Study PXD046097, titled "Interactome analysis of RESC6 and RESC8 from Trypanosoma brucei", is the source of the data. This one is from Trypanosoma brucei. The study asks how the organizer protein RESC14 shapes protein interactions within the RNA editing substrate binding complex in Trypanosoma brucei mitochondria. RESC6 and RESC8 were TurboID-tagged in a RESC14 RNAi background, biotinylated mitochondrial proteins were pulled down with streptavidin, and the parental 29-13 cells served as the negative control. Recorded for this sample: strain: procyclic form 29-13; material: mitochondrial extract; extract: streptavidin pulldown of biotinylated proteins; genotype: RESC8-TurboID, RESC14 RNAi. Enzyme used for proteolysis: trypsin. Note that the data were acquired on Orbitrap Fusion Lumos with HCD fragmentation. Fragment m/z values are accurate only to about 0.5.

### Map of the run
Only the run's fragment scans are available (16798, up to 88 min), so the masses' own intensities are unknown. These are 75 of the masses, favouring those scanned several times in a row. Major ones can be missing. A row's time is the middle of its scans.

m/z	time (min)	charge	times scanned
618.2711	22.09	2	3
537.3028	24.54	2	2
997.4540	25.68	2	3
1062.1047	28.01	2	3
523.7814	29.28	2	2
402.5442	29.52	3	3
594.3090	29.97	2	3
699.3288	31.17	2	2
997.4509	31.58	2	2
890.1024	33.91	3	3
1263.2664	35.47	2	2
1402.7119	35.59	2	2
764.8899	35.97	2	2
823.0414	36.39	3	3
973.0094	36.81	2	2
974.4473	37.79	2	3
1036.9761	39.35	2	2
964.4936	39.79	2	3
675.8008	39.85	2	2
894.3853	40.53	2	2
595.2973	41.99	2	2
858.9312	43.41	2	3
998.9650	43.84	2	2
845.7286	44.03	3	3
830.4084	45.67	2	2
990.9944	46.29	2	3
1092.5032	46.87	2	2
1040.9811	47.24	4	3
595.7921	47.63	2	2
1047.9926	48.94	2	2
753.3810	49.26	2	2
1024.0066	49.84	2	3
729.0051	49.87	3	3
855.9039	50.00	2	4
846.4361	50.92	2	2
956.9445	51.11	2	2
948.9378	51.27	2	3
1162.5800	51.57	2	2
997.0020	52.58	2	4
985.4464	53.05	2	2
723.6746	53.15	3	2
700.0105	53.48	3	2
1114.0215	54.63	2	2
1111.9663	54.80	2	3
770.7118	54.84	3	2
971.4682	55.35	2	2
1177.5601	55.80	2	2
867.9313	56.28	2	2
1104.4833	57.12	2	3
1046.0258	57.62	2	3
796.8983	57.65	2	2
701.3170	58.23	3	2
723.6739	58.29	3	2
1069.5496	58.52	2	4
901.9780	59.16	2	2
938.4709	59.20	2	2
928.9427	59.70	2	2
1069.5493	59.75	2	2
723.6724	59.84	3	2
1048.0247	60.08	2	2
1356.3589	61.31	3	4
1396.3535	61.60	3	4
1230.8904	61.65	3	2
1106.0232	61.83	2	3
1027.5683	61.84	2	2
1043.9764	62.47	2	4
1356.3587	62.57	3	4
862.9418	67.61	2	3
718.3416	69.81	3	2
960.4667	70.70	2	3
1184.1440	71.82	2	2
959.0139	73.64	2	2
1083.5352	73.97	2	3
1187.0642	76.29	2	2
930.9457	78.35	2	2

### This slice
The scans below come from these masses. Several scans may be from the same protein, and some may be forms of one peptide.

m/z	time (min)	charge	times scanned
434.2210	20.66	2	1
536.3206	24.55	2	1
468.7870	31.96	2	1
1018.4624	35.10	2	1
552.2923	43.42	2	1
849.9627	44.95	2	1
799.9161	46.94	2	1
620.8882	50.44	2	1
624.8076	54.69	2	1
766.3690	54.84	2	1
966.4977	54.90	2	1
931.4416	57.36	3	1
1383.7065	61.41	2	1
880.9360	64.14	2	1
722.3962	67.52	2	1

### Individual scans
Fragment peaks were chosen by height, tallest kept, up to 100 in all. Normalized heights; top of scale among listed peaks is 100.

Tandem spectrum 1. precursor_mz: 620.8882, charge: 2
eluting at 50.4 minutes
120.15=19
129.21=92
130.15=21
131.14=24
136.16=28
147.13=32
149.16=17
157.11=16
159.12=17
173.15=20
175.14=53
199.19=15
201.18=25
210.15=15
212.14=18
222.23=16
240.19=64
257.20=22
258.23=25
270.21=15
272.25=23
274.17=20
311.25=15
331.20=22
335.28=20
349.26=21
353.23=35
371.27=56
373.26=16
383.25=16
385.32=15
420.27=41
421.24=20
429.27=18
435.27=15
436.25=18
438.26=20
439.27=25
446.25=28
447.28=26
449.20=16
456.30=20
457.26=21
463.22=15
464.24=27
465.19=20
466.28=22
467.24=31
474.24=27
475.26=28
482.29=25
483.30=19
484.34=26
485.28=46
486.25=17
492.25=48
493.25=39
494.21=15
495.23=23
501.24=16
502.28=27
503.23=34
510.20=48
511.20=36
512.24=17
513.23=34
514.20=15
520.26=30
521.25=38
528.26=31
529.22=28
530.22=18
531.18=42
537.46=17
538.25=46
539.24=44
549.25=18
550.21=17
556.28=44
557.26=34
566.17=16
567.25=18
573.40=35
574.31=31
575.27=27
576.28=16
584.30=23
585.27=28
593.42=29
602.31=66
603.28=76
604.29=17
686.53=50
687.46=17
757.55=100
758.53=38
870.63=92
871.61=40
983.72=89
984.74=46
Fragment ions: 175.14 -> y1 | 274.17 -> y2 | 373.26 -> y3 | 502.28 -> y4 | 573.40 -> y5 | 686.53 -> y6 | 757.55 -> y7 | 870.63 -> y8 | 983.72 -> y9 | 258.23 -> b2 | 371.27 -> b3 | 257.20 -> y2-NH3 | 240.19 -> b2-H2O | 537.46 -> b5-H2O | 484.34 -> b4 or y4-H2O | 687.46 -> y6 iso1 | 758.53 -> y7 iso1 | 871.61 -> y8 iso1 | 984.74 -> y9 iso1
Proposed sequence: EKLLALAEVVR, almost certain
Protein: Uncharacterized protein (Tb07.27E10.630, Q57ZF7)

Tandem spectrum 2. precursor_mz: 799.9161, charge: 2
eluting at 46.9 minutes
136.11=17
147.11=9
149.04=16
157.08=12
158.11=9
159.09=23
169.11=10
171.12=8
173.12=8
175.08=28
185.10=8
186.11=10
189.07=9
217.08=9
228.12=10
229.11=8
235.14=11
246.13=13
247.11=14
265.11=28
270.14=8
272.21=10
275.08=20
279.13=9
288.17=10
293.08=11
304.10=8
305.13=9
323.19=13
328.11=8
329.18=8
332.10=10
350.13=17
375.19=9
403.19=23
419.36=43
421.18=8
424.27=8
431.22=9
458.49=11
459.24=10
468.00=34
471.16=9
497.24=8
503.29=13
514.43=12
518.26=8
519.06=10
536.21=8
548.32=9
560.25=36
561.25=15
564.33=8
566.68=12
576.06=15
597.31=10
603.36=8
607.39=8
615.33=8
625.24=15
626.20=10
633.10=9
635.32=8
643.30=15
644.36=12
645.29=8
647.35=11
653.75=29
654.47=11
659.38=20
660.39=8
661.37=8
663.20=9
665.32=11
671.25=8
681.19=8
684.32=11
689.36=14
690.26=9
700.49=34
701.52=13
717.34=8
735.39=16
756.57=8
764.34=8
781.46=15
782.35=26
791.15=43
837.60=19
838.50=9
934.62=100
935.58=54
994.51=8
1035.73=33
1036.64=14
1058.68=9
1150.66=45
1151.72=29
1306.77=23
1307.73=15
Fragment ions: 175.08 -> y1 | 288.17 -> y2 | 514.43 -> y4 | 643.30 -> y5 | 700.49 -> y6 | 837.60 -> y7 | 419.36 -> y7^2+ | 934.62 -> y8 | 468.00 -> y8^2+ | 1035.73 -> y9 | 518.26 -> y9^2+ | 1150.66 -> y10 | 576.06 -> y10^2+ | 1306.77 -> y12 | 293.08 -> b2 | 350.13 -> b3 | 564.33 -> b5 | 665.32 -> b6 | 157.08 -> y1-H2O | 270.14 -> y2-H2O | 497.24 -> y4-NH3 | 275.08 -> b2-H2O | 332.10 -> b3-H2O | 431.22 -> b4-H2O | 647.35 -> b6-H2O | 265.11 -> a2 | 421.18 -> a4 | 536.21 -> a5 | 791.15 -> precursor-H2O^2+ | 136.11 -> imm Y | 701.52 -> y6 iso1 | 838.50 -> y7 iso1 | 935.58 -> y8 iso1 | 1036.64 -> y9 iso1 | 1151.72 -> y10 iso1 | 1307.73 -> y12 iso1
Proposed sequence: EYGVDTPHGELLLR, almost certain
Protein: GTP binding protein, putative (28H13.470, Q586V0)

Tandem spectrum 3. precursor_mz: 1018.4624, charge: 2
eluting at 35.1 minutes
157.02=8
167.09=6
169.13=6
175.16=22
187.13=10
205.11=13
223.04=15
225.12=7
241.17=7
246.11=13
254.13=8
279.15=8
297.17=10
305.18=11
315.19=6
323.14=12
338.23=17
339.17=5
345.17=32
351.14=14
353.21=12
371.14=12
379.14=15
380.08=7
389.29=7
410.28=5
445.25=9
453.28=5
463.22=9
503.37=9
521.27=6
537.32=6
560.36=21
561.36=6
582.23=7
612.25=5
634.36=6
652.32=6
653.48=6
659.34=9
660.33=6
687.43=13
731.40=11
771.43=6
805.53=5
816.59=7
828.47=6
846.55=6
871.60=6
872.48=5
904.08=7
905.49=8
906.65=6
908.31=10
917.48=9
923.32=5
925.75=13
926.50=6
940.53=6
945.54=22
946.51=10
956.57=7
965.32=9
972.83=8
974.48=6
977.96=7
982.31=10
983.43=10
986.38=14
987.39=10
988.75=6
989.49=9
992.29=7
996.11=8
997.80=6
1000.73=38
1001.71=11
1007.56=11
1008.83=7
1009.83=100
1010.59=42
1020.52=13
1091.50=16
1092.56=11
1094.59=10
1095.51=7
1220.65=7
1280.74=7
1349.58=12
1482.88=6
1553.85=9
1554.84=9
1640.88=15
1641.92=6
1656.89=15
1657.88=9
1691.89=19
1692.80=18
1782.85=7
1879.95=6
Fragment ions: 175.16 -> y1 | 345.17 -> y3 | 687.43 -> y6 | 945.54 -> y8 | 1782.85 -> y15 | 1879.95 -> y16 | 940.53 -> y16^2+ | 254.13 -> b2 | 1091.50 -> b9 | 1349.58 -> b11 | 323.14 -> b3-H2O | 453.28 -> b4-NH3 | 1009.83 -> precursor-H2O^2+ | 946.51 -> y8 iso1 | 1092.56 -> b9 iso1
Proposed sequence: RPSEFAQC[Carbamidomethyl]DEENIDAVR, almost certain
Protein: a variant or close relative of Cytoskeleton-associated protein CAP5.5, putative (Tb04.1D20.740, Q57XZ9)

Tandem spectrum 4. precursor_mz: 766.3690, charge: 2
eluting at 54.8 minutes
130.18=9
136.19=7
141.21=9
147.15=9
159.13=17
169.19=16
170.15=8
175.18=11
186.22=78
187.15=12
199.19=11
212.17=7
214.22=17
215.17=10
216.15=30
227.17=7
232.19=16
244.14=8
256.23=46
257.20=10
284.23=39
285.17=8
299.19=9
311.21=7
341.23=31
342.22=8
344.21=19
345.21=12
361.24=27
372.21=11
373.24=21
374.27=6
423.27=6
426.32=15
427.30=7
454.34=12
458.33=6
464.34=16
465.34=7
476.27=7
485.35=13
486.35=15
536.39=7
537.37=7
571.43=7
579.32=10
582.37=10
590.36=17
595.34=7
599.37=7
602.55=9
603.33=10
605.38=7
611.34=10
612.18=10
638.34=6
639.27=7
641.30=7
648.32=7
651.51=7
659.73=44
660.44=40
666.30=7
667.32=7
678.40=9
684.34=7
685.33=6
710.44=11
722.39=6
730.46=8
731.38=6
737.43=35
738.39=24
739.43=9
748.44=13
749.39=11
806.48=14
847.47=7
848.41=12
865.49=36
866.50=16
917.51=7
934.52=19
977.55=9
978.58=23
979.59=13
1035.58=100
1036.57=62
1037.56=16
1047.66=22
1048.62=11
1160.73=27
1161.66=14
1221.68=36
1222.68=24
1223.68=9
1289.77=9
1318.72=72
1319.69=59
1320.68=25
Fragment ions: 175.18 -> y1 | 232.19 -> y2 | 361.24 -> y3 | 476.27 -> y4 | 590.36 -> y5 | 737.43 -> y6 | 865.49 -> y7 | 978.58 -> y8 | 1035.58 -> y9 | 1221.68 -> y10 | 611.34 -> y10^2+ | 1318.72 -> y11 | 659.73 -> y11^2+ | 214.22 -> b2 | 311.21 -> b3 | 667.32 -> b6 | 344.21 -> y3-NH3 | 458.33 -> y4-H2O | 847.47 -> y7-H2O | 848.41 -> y7-NH3 | 536.39 -> b5-H2O | 186.22 -> a2 | 159.13 -> imm W | 866.50 -> y7 iso1 | 979.59 -> y8 iso1 | 1036.57 -> y9 iso1 | 1222.68 -> y10 iso1 | 1319.69 -> y11 iso1
Proposed sequence: NVPWGLQFNDEGR, almost certain
Protein: Uncharacterized protein (Tb07.27E10.630, Q57ZF7)

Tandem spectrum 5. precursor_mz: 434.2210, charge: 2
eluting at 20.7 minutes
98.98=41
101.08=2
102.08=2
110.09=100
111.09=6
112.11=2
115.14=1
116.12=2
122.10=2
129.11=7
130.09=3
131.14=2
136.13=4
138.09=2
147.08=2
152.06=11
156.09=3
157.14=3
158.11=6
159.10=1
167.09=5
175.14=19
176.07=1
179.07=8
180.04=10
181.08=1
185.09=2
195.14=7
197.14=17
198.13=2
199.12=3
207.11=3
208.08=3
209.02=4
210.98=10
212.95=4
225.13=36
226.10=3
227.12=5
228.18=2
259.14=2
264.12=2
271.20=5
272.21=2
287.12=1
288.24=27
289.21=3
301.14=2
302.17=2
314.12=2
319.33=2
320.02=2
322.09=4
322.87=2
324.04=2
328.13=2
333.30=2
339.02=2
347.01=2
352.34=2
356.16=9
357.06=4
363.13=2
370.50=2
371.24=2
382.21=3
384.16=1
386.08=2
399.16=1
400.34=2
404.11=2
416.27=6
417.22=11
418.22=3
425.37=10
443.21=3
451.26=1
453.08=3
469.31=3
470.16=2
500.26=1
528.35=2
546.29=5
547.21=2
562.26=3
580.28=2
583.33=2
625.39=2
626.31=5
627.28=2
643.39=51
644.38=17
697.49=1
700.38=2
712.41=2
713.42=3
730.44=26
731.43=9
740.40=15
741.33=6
Fragment ions: 175.14 -> y1 | 288.24 -> y2 | 417.22 -> y3 | 546.29 -> y4 | 643.39 -> y5 | 730.44 -> y6 | 225.13 -> b2 | 322.09 -> b3 | 157.14 -> y1-H2O | 158.11 -> y1-NH3 | 271.20 -> y2-NH3 | 626.31 -> y5-NH3 | 713.42 -> y6-NH3 | 207.11 -> b2-H2O | 562.26 -> b5-H2O | 197.14 -> a2 | 425.37 -> precursor-H2O^2+ | 418.22 -> y3 iso1 | 547.21 -> y4 iso1 | 627.28 -> y5-NH3 iso1 | 644.38 -> y5 iso1 | 731.43 -> y6 iso1
Proposed sequence: HSPEELR, almost certain
Protein: Uncharacterized protein (Tb07.27E10.630, Q57ZF7)

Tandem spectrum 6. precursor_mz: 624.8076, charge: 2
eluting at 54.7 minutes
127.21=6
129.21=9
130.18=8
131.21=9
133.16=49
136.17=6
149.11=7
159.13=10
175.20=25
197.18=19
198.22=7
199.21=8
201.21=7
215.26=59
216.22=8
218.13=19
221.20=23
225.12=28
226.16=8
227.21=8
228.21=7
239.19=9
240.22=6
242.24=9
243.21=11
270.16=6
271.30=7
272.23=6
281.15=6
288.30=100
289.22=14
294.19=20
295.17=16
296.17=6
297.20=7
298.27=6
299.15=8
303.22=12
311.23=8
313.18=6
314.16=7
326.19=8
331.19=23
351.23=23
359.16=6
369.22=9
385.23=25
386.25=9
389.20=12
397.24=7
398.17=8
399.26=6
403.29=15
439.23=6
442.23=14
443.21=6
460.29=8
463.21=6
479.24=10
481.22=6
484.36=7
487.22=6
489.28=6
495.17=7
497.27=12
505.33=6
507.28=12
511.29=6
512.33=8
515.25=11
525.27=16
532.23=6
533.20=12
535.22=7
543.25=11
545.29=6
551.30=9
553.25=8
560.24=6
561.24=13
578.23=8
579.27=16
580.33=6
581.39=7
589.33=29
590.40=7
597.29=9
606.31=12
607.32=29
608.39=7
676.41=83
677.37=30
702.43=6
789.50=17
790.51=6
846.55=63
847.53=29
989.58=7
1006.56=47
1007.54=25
Fragment ions: 175.20 -> y1 | 288.30 -> y2 | 589.33 -> y4 | 676.41 -> y5 | 789.50 -> y6 | 846.55 -> y7 | 1006.56 -> y8 | 243.21 -> b2 | 460.29 -> b4 | 271.30 -> y2-NH3 | 989.58 -> y8-NH3 | 225.12 -> b2-H2O | 385.23 -> b3-H2O | 442.23 -> b4-H2O | 215.26 -> a2 | 403.29 -> y3 or b3 | 159.13 -> imm W | 590.40 -> y4 iso1 | 677.37 -> y5 iso1 | 790.51 -> y6 iso1 | 847.53 -> y7 iso1 | 1007.54 -> y8 iso1
Proposed sequence: ELC[Carbamidomethyl]GISWDIR, almost certain
Protein: Uncharacterized protein (Tb07.27E10.630, Q57ZF7)

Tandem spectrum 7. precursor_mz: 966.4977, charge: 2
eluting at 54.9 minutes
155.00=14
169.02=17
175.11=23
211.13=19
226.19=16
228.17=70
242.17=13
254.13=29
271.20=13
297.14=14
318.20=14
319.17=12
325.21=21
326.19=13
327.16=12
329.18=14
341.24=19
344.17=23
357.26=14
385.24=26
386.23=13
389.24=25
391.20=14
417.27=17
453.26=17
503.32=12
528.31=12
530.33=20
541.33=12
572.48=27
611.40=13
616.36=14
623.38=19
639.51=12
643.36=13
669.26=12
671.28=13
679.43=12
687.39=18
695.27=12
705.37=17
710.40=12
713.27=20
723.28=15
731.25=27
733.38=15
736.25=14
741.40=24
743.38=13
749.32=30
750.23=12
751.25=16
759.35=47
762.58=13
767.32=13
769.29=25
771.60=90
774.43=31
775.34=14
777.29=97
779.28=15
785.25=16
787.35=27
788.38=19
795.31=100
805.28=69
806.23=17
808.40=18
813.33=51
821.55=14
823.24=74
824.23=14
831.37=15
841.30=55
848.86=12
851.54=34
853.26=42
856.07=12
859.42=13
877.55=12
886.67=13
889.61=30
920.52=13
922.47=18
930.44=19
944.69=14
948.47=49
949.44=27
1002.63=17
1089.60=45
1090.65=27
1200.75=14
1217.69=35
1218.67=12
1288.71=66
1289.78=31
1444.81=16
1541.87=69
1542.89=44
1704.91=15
Fragment ions: 175.11 -> y1 | 572.48 -> y5 | 687.39 -> y6 | 774.43 -> y7 | 889.61 -> y8 | 1002.63 -> y9 | 1089.60 -> y10 | 1217.69 -> y11 | 1288.71 -> y12 | 1444.81 -> y14 | 1541.87 -> y15 | 771.60 -> y15^2+ | 1704.91 -> y16 | 853.26 -> y16^2+ | 228.17 -> b2 | 391.20 -> b3 | 930.44 -> b9 | 271.20 -> y2-NH3 | 385.24 -> y3-NH3 | 211.13 -> b2-NH3 | 528.31 -> b5-NH3 | 616.36 -> a6 | 775.34 -> y7 iso1 | 1090.65 -> y10 iso1 | 1218.67 -> y11 iso1 | 1289.78 -> y12 iso1 | 1542.89 -> y15 iso1
Proposed sequence: VQYPGVAQSIDSDVANLR, almost certain
Protein: ABC1 protein, putative (Tb10.6k15.0390, Q389Y6)

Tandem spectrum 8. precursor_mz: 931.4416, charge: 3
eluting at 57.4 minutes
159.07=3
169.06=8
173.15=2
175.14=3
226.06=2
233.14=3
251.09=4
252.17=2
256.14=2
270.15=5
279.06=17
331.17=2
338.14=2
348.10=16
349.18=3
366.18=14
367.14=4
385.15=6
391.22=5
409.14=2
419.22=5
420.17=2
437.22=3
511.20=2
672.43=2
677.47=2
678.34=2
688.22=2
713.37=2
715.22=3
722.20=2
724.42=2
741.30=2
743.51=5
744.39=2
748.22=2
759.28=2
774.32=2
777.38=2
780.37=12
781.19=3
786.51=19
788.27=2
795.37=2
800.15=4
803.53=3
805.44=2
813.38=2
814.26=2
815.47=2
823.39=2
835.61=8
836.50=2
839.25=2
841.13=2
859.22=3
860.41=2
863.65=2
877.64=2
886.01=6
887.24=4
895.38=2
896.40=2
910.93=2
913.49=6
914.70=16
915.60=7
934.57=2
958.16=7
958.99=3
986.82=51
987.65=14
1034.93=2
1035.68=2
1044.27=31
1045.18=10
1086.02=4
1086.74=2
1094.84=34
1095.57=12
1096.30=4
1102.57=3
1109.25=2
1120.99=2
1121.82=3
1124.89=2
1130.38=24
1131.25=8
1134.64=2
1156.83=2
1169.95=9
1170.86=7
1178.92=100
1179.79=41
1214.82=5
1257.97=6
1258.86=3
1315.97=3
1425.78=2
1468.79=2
Fragment ions: no assignments
Proposed sequence: unknown

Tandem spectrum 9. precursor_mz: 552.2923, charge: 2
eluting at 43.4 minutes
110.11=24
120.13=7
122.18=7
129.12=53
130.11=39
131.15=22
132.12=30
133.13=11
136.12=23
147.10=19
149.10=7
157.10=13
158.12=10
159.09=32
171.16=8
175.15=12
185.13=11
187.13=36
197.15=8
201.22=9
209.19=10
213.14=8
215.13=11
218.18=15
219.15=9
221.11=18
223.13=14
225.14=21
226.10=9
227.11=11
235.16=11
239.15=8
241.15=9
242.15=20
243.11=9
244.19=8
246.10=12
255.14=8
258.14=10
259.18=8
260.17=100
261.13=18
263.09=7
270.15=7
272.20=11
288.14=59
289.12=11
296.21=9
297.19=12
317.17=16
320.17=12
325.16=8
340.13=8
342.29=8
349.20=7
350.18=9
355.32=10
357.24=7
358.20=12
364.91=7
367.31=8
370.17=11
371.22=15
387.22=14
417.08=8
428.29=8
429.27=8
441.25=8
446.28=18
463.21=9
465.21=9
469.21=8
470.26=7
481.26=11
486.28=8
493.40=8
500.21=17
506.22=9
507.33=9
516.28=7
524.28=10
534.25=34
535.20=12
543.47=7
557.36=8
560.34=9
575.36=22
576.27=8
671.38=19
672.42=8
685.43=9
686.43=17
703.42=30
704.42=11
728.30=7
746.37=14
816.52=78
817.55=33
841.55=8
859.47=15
Fragment ions: 147.10 -> y1 | 218.18 -> y2 | 317.17 -> y3 | 446.28 -> y4 | 575.36 -> y5 | 703.42 -> y6 | 816.52 -> y7 | 288.14 -> b2 | 129.12 -> y1-H2O | 428.29 -> y4-H2O | 557.36 -> y5-H2O | 270.15 -> b2-H2O | 260.17 -> a2 | 543.47 -> precursor-H2O^2+ | 159.09 -> imm W | 576.27 -> y5 iso1 | 704.42 -> y6 iso1 | 817.55 -> y7 iso1
Proposed sequence: TWLQEEVAK, almost certain
Protein: Uncharacterized protein (Tb06.26G9.580, Q587C2)

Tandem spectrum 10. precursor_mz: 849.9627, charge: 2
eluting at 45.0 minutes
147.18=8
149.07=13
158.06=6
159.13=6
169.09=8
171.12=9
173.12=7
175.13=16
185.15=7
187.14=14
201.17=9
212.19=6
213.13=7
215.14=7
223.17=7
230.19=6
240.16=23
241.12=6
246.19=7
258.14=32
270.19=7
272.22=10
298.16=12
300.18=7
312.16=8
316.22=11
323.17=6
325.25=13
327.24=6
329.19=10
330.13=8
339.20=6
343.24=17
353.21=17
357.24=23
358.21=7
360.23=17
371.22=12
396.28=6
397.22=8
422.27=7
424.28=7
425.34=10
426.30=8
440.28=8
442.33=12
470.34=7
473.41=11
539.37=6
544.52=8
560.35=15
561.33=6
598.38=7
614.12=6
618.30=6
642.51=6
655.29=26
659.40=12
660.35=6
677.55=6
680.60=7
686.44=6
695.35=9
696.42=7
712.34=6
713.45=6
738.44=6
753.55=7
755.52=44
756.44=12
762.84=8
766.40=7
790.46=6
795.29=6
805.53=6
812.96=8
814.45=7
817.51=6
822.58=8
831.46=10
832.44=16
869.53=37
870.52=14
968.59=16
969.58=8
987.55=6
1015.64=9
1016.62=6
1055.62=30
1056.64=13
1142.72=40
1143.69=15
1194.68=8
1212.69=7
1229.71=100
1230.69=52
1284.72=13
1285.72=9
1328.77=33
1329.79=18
Fragment ions: 175.13 -> y1 | 360.23 -> y3 | 473.41 -> y4 | 544.52 -> y5 | 755.52 -> y7 | 869.53 -> y8 | 968.59 -> y9 | 1055.62 -> y10 | 1142.72 -> y11 | 1229.71 -> y12 | 1328.77 -> y13 | 171.12 -> b2 | 258.14 -> b3 | 371.22 -> b4 | 470.34 -> b5 | 158.06 -> y1-NH3 | 738.44 -> y7-NH3 | 1212.69 -> y12-NH3 | 240.16 -> b3-H2O | 353.21 -> b4-H2O | 539.37 -> b6-H2O | 230.19 -> a3 | 442.33 -> a5 | 343.24 -> y3-NH3 or a4 | 756.44 -> y7 iso1 | 870.52 -> y8 iso1 | 969.58 -> y9 iso1 | 1056.64 -> y10 iso1 | 1143.69 -> y11 iso1 | 1230.69 -> y12 iso1 | 1329.79 -> y13 iso1
Proposed sequence: IGSLVSSSVNPNAIGQR, almost certain
Protein: Heat shock 70 kDa protein, putative (Tb07.29K4.60, Q57VU9)

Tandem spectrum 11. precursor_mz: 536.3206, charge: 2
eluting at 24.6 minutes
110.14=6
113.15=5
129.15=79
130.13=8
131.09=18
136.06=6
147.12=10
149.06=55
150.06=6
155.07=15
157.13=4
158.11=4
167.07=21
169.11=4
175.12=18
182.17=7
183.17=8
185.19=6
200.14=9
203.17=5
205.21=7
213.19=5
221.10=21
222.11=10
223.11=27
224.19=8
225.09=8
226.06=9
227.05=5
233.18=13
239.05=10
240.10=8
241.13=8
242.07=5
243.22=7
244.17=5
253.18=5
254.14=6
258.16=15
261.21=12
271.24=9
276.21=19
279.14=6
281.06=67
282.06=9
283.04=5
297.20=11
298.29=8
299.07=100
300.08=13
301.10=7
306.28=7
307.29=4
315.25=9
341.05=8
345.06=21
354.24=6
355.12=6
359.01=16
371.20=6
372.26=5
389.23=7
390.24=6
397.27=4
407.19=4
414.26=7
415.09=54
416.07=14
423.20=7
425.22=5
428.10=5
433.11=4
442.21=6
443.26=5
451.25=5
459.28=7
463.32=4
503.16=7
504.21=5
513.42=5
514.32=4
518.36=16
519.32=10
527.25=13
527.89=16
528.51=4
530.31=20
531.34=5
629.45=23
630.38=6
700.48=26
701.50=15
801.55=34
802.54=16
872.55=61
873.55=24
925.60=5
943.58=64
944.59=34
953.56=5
Fragment ions: 175.12 -> y1 | 459.28 -> y4 | 530.31 -> y5 | 629.45 -> y6 | 315.25 -> y6^2+ | 700.48 -> y7 | 801.55 -> y8 | 872.55 -> y9 | 943.58 -> y10 | 200.14 -> b2 | 271.24 -> b3 | 157.13 -> y1-H2O | 513.42 -> y5-NH3 | 925.60 -> y10-H2O | 182.17 -> b2-H2O | 183.17 -> b2-NH3 | 253.18 -> b3-H2O | 254.14 -> b3-NH3 | 354.24 -> b4-H2O | 425.22 -> b5-H2O | 243.22 -> a3 | 527.25 -> precursor-H2O^2+ | 531.34 -> y5 iso1 | 630.38 -> y6 iso1 | 701.50 -> y7 iso1 | 802.54 -> y8 iso1 | 873.55 -> y9 iso1 | 944.59 -> y10 iso1
Proposed sequence: KAATAVANGLR, almost certain
Protein: Cytoskeleton-associated protein CAP5.5, putative (Tb04.1D20.740, Q57XZ9)

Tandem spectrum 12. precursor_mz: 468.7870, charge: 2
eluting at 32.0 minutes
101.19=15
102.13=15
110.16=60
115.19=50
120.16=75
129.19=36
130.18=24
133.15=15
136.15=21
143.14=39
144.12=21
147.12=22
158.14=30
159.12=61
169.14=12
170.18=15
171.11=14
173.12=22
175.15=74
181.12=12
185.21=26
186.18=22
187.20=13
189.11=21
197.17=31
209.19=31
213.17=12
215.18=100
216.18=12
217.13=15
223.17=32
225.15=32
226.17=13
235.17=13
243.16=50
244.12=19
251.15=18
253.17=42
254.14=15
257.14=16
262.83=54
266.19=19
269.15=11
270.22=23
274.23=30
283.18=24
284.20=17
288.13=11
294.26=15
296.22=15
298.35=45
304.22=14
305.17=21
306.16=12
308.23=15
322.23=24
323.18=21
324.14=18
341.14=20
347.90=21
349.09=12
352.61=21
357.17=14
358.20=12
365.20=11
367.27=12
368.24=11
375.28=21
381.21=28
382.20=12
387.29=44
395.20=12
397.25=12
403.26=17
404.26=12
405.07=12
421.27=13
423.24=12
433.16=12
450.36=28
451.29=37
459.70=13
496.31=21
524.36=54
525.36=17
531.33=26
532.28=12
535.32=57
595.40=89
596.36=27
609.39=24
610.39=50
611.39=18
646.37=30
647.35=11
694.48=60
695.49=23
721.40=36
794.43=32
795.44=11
Fragment ions: 175.15 -> y1 | 274.23 -> y2 | 387.29 -> y3 | 524.36 -> y4 | 262.83 -> y4^2+ | 595.40 -> y5 | 298.35 -> y5^2+ | 694.48 -> y6 | 243.16 -> b2 | 257.14 -> y2-NH3 | 225.15 -> b2-H2O | 102.13 -> a1 | 215.18 -> a2 | 110.16 -> imm H | 525.36 -> y4 iso1 | 596.36 -> y5 iso1 | 695.49 -> y6 iso1
Proposed sequence: ELVAHIVR, almost certain
Protein: Uncharacterized protein (Tb06.26G9.580, Q587C2)

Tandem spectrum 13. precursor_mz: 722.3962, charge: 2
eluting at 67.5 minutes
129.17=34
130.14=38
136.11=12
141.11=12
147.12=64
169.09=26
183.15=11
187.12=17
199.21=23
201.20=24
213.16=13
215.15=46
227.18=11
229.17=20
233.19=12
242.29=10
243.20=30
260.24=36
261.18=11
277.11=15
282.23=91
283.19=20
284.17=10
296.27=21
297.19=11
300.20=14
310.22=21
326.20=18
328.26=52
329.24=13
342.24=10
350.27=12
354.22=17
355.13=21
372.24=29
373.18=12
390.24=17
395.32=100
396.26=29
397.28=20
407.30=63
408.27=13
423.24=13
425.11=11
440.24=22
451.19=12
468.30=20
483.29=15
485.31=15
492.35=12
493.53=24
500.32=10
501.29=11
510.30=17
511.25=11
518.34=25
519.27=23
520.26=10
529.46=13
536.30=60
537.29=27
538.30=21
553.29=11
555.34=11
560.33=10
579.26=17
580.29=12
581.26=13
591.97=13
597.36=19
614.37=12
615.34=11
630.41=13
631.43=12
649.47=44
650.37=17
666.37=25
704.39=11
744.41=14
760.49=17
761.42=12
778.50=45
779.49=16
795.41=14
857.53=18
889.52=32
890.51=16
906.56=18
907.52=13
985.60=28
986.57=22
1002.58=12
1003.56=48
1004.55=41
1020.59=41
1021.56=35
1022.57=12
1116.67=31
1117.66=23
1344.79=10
Fragment ions: no assignments
Proposed sequence: no peptide assigned

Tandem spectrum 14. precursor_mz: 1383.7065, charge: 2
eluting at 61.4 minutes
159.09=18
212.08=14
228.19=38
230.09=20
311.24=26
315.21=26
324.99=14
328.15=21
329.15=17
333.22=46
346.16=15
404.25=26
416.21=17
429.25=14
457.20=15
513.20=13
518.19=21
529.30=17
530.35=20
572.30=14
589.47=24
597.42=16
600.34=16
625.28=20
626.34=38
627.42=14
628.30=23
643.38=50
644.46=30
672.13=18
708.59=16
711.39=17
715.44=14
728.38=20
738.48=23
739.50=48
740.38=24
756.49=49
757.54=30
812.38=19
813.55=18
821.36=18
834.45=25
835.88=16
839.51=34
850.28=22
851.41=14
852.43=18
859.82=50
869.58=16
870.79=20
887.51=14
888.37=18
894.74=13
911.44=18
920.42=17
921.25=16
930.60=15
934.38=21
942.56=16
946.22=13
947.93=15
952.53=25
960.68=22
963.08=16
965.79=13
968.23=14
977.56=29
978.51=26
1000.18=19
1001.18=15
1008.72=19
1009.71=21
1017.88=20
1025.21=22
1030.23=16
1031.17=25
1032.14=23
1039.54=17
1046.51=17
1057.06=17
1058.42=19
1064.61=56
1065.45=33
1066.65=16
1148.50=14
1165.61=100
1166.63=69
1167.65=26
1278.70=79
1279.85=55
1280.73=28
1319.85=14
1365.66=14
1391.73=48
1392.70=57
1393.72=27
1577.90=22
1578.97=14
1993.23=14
Fragment ions: no assignments
Proposed sequence: unknown

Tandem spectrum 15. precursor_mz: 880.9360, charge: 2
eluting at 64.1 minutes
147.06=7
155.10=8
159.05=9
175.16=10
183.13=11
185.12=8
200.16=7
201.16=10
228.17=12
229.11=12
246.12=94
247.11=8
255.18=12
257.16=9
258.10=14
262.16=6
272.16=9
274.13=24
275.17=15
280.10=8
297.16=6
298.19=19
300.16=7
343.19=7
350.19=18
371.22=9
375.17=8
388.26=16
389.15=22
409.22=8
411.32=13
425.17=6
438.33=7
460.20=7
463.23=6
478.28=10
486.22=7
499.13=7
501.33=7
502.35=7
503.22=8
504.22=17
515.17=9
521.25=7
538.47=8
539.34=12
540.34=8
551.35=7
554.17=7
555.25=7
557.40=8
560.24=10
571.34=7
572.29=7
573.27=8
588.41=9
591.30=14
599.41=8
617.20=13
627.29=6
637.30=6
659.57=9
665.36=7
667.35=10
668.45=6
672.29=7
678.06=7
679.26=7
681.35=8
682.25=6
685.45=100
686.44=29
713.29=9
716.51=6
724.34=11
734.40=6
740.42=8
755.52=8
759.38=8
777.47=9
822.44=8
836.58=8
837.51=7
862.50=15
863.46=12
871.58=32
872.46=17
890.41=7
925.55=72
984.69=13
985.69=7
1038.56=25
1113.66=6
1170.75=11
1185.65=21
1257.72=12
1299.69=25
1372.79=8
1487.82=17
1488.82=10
Fragment ions: 147.06 -> y1 | 275.17 -> y2 | 388.26 -> y3 | 501.33 -> y4 | 588.41 -> y5 | 685.45 -> y6 | 871.58 -> y7 | 984.69 -> y8 | 1113.66 -> y9 | 557.40 -> y9^2+ | 1170.75 -> y10 | 1257.72 -> y11 | 1372.79 -> y12 | 1487.82 -> y13 | 274.13 -> b2 | 389.15 -> b3 | 504.22 -> b4 | 591.30 -> b5 | 890.41 -> b8 | 257.16 -> y2-H2O | 258.10 -> y2-NH3 | 571.34 -> y5-NH3 | 667.35 -> y6-H2O | 486.22 -> b4-H2O | 573.27 -> b5-H2O | 759.38 -> b7-H2O | 246.12 -> a2 | 371.22 -> b3-H2O or y3-NH3 | 159.05 -> imm W | 686.44 -> y6 iso1 | 872.46 -> y7 iso1 | 985.69 -> y8 iso1 | 1488.82 -> y13 iso1
Proposed sequence: C[Carbamidomethyl]IDDSGELWPSLLQK, almost certain
Protein: Cytoskeleton-associated protein CAP5.5, putative (Tb04.1D20.740, Q57XZ9)

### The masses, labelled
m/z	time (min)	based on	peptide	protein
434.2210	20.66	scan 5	HSPEELR	Tb07.27E10.630
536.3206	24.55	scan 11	KAATAVANGLR	Tb04.1D20.740
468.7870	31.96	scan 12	ELVAHIVR	Tb06.26G9.580
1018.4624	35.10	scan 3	RPSEFAQC[Carbamidomethyl]DEENIDAVR	a variant or close relative of Tb04.1D20.740
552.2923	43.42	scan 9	TWLQEEVAK	Tb06.26G9.580
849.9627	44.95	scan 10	IGSLVSSSVNPNAIGQR	Tb07.29K4.60
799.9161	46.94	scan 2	EYGVDTPHGELLLR	28H13.470
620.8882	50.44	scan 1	EKLLALAEVVR	Tb07.27E10.630
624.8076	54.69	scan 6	ELC[Carbamidomethyl]GISWDIR	Tb07.27E10.630
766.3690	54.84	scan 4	NVPWGLQFNDEGR	Tb07.27E10.630
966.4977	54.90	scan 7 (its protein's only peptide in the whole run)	VQYPGVAQSIDSDVANLR	ABC1 protein, putative (Q389Y6) (rests on one peptide)
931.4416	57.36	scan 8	unknown	-
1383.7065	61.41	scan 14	unknown	-
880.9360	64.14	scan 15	C[Carbamidomethyl]IDDSGELWPSLLQK	Tb04.1D20.740
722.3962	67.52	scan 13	unknown	-

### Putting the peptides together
- Scans 1, 4, 5 and 6: 4 peptides of Uncharacterized protein (Tb07.27E10.630, Q57ZF7). These scans cover residues 82-92, 183-189, 275-287 and 397-406 of its 746 residues.
- Scans 3, 11 and 15: 3 peptides of Cytoskeleton-associated protein CAP5.5, putative (Tb04.1D20.740, Q57XZ9) or of its close relatives.
- Scans 9 and 12: 2 peptides of Uncharacterized protein (Tb06.26G9.580, Q587C2). These scans cover residues 124-132 and 205-212 of its 407 residues.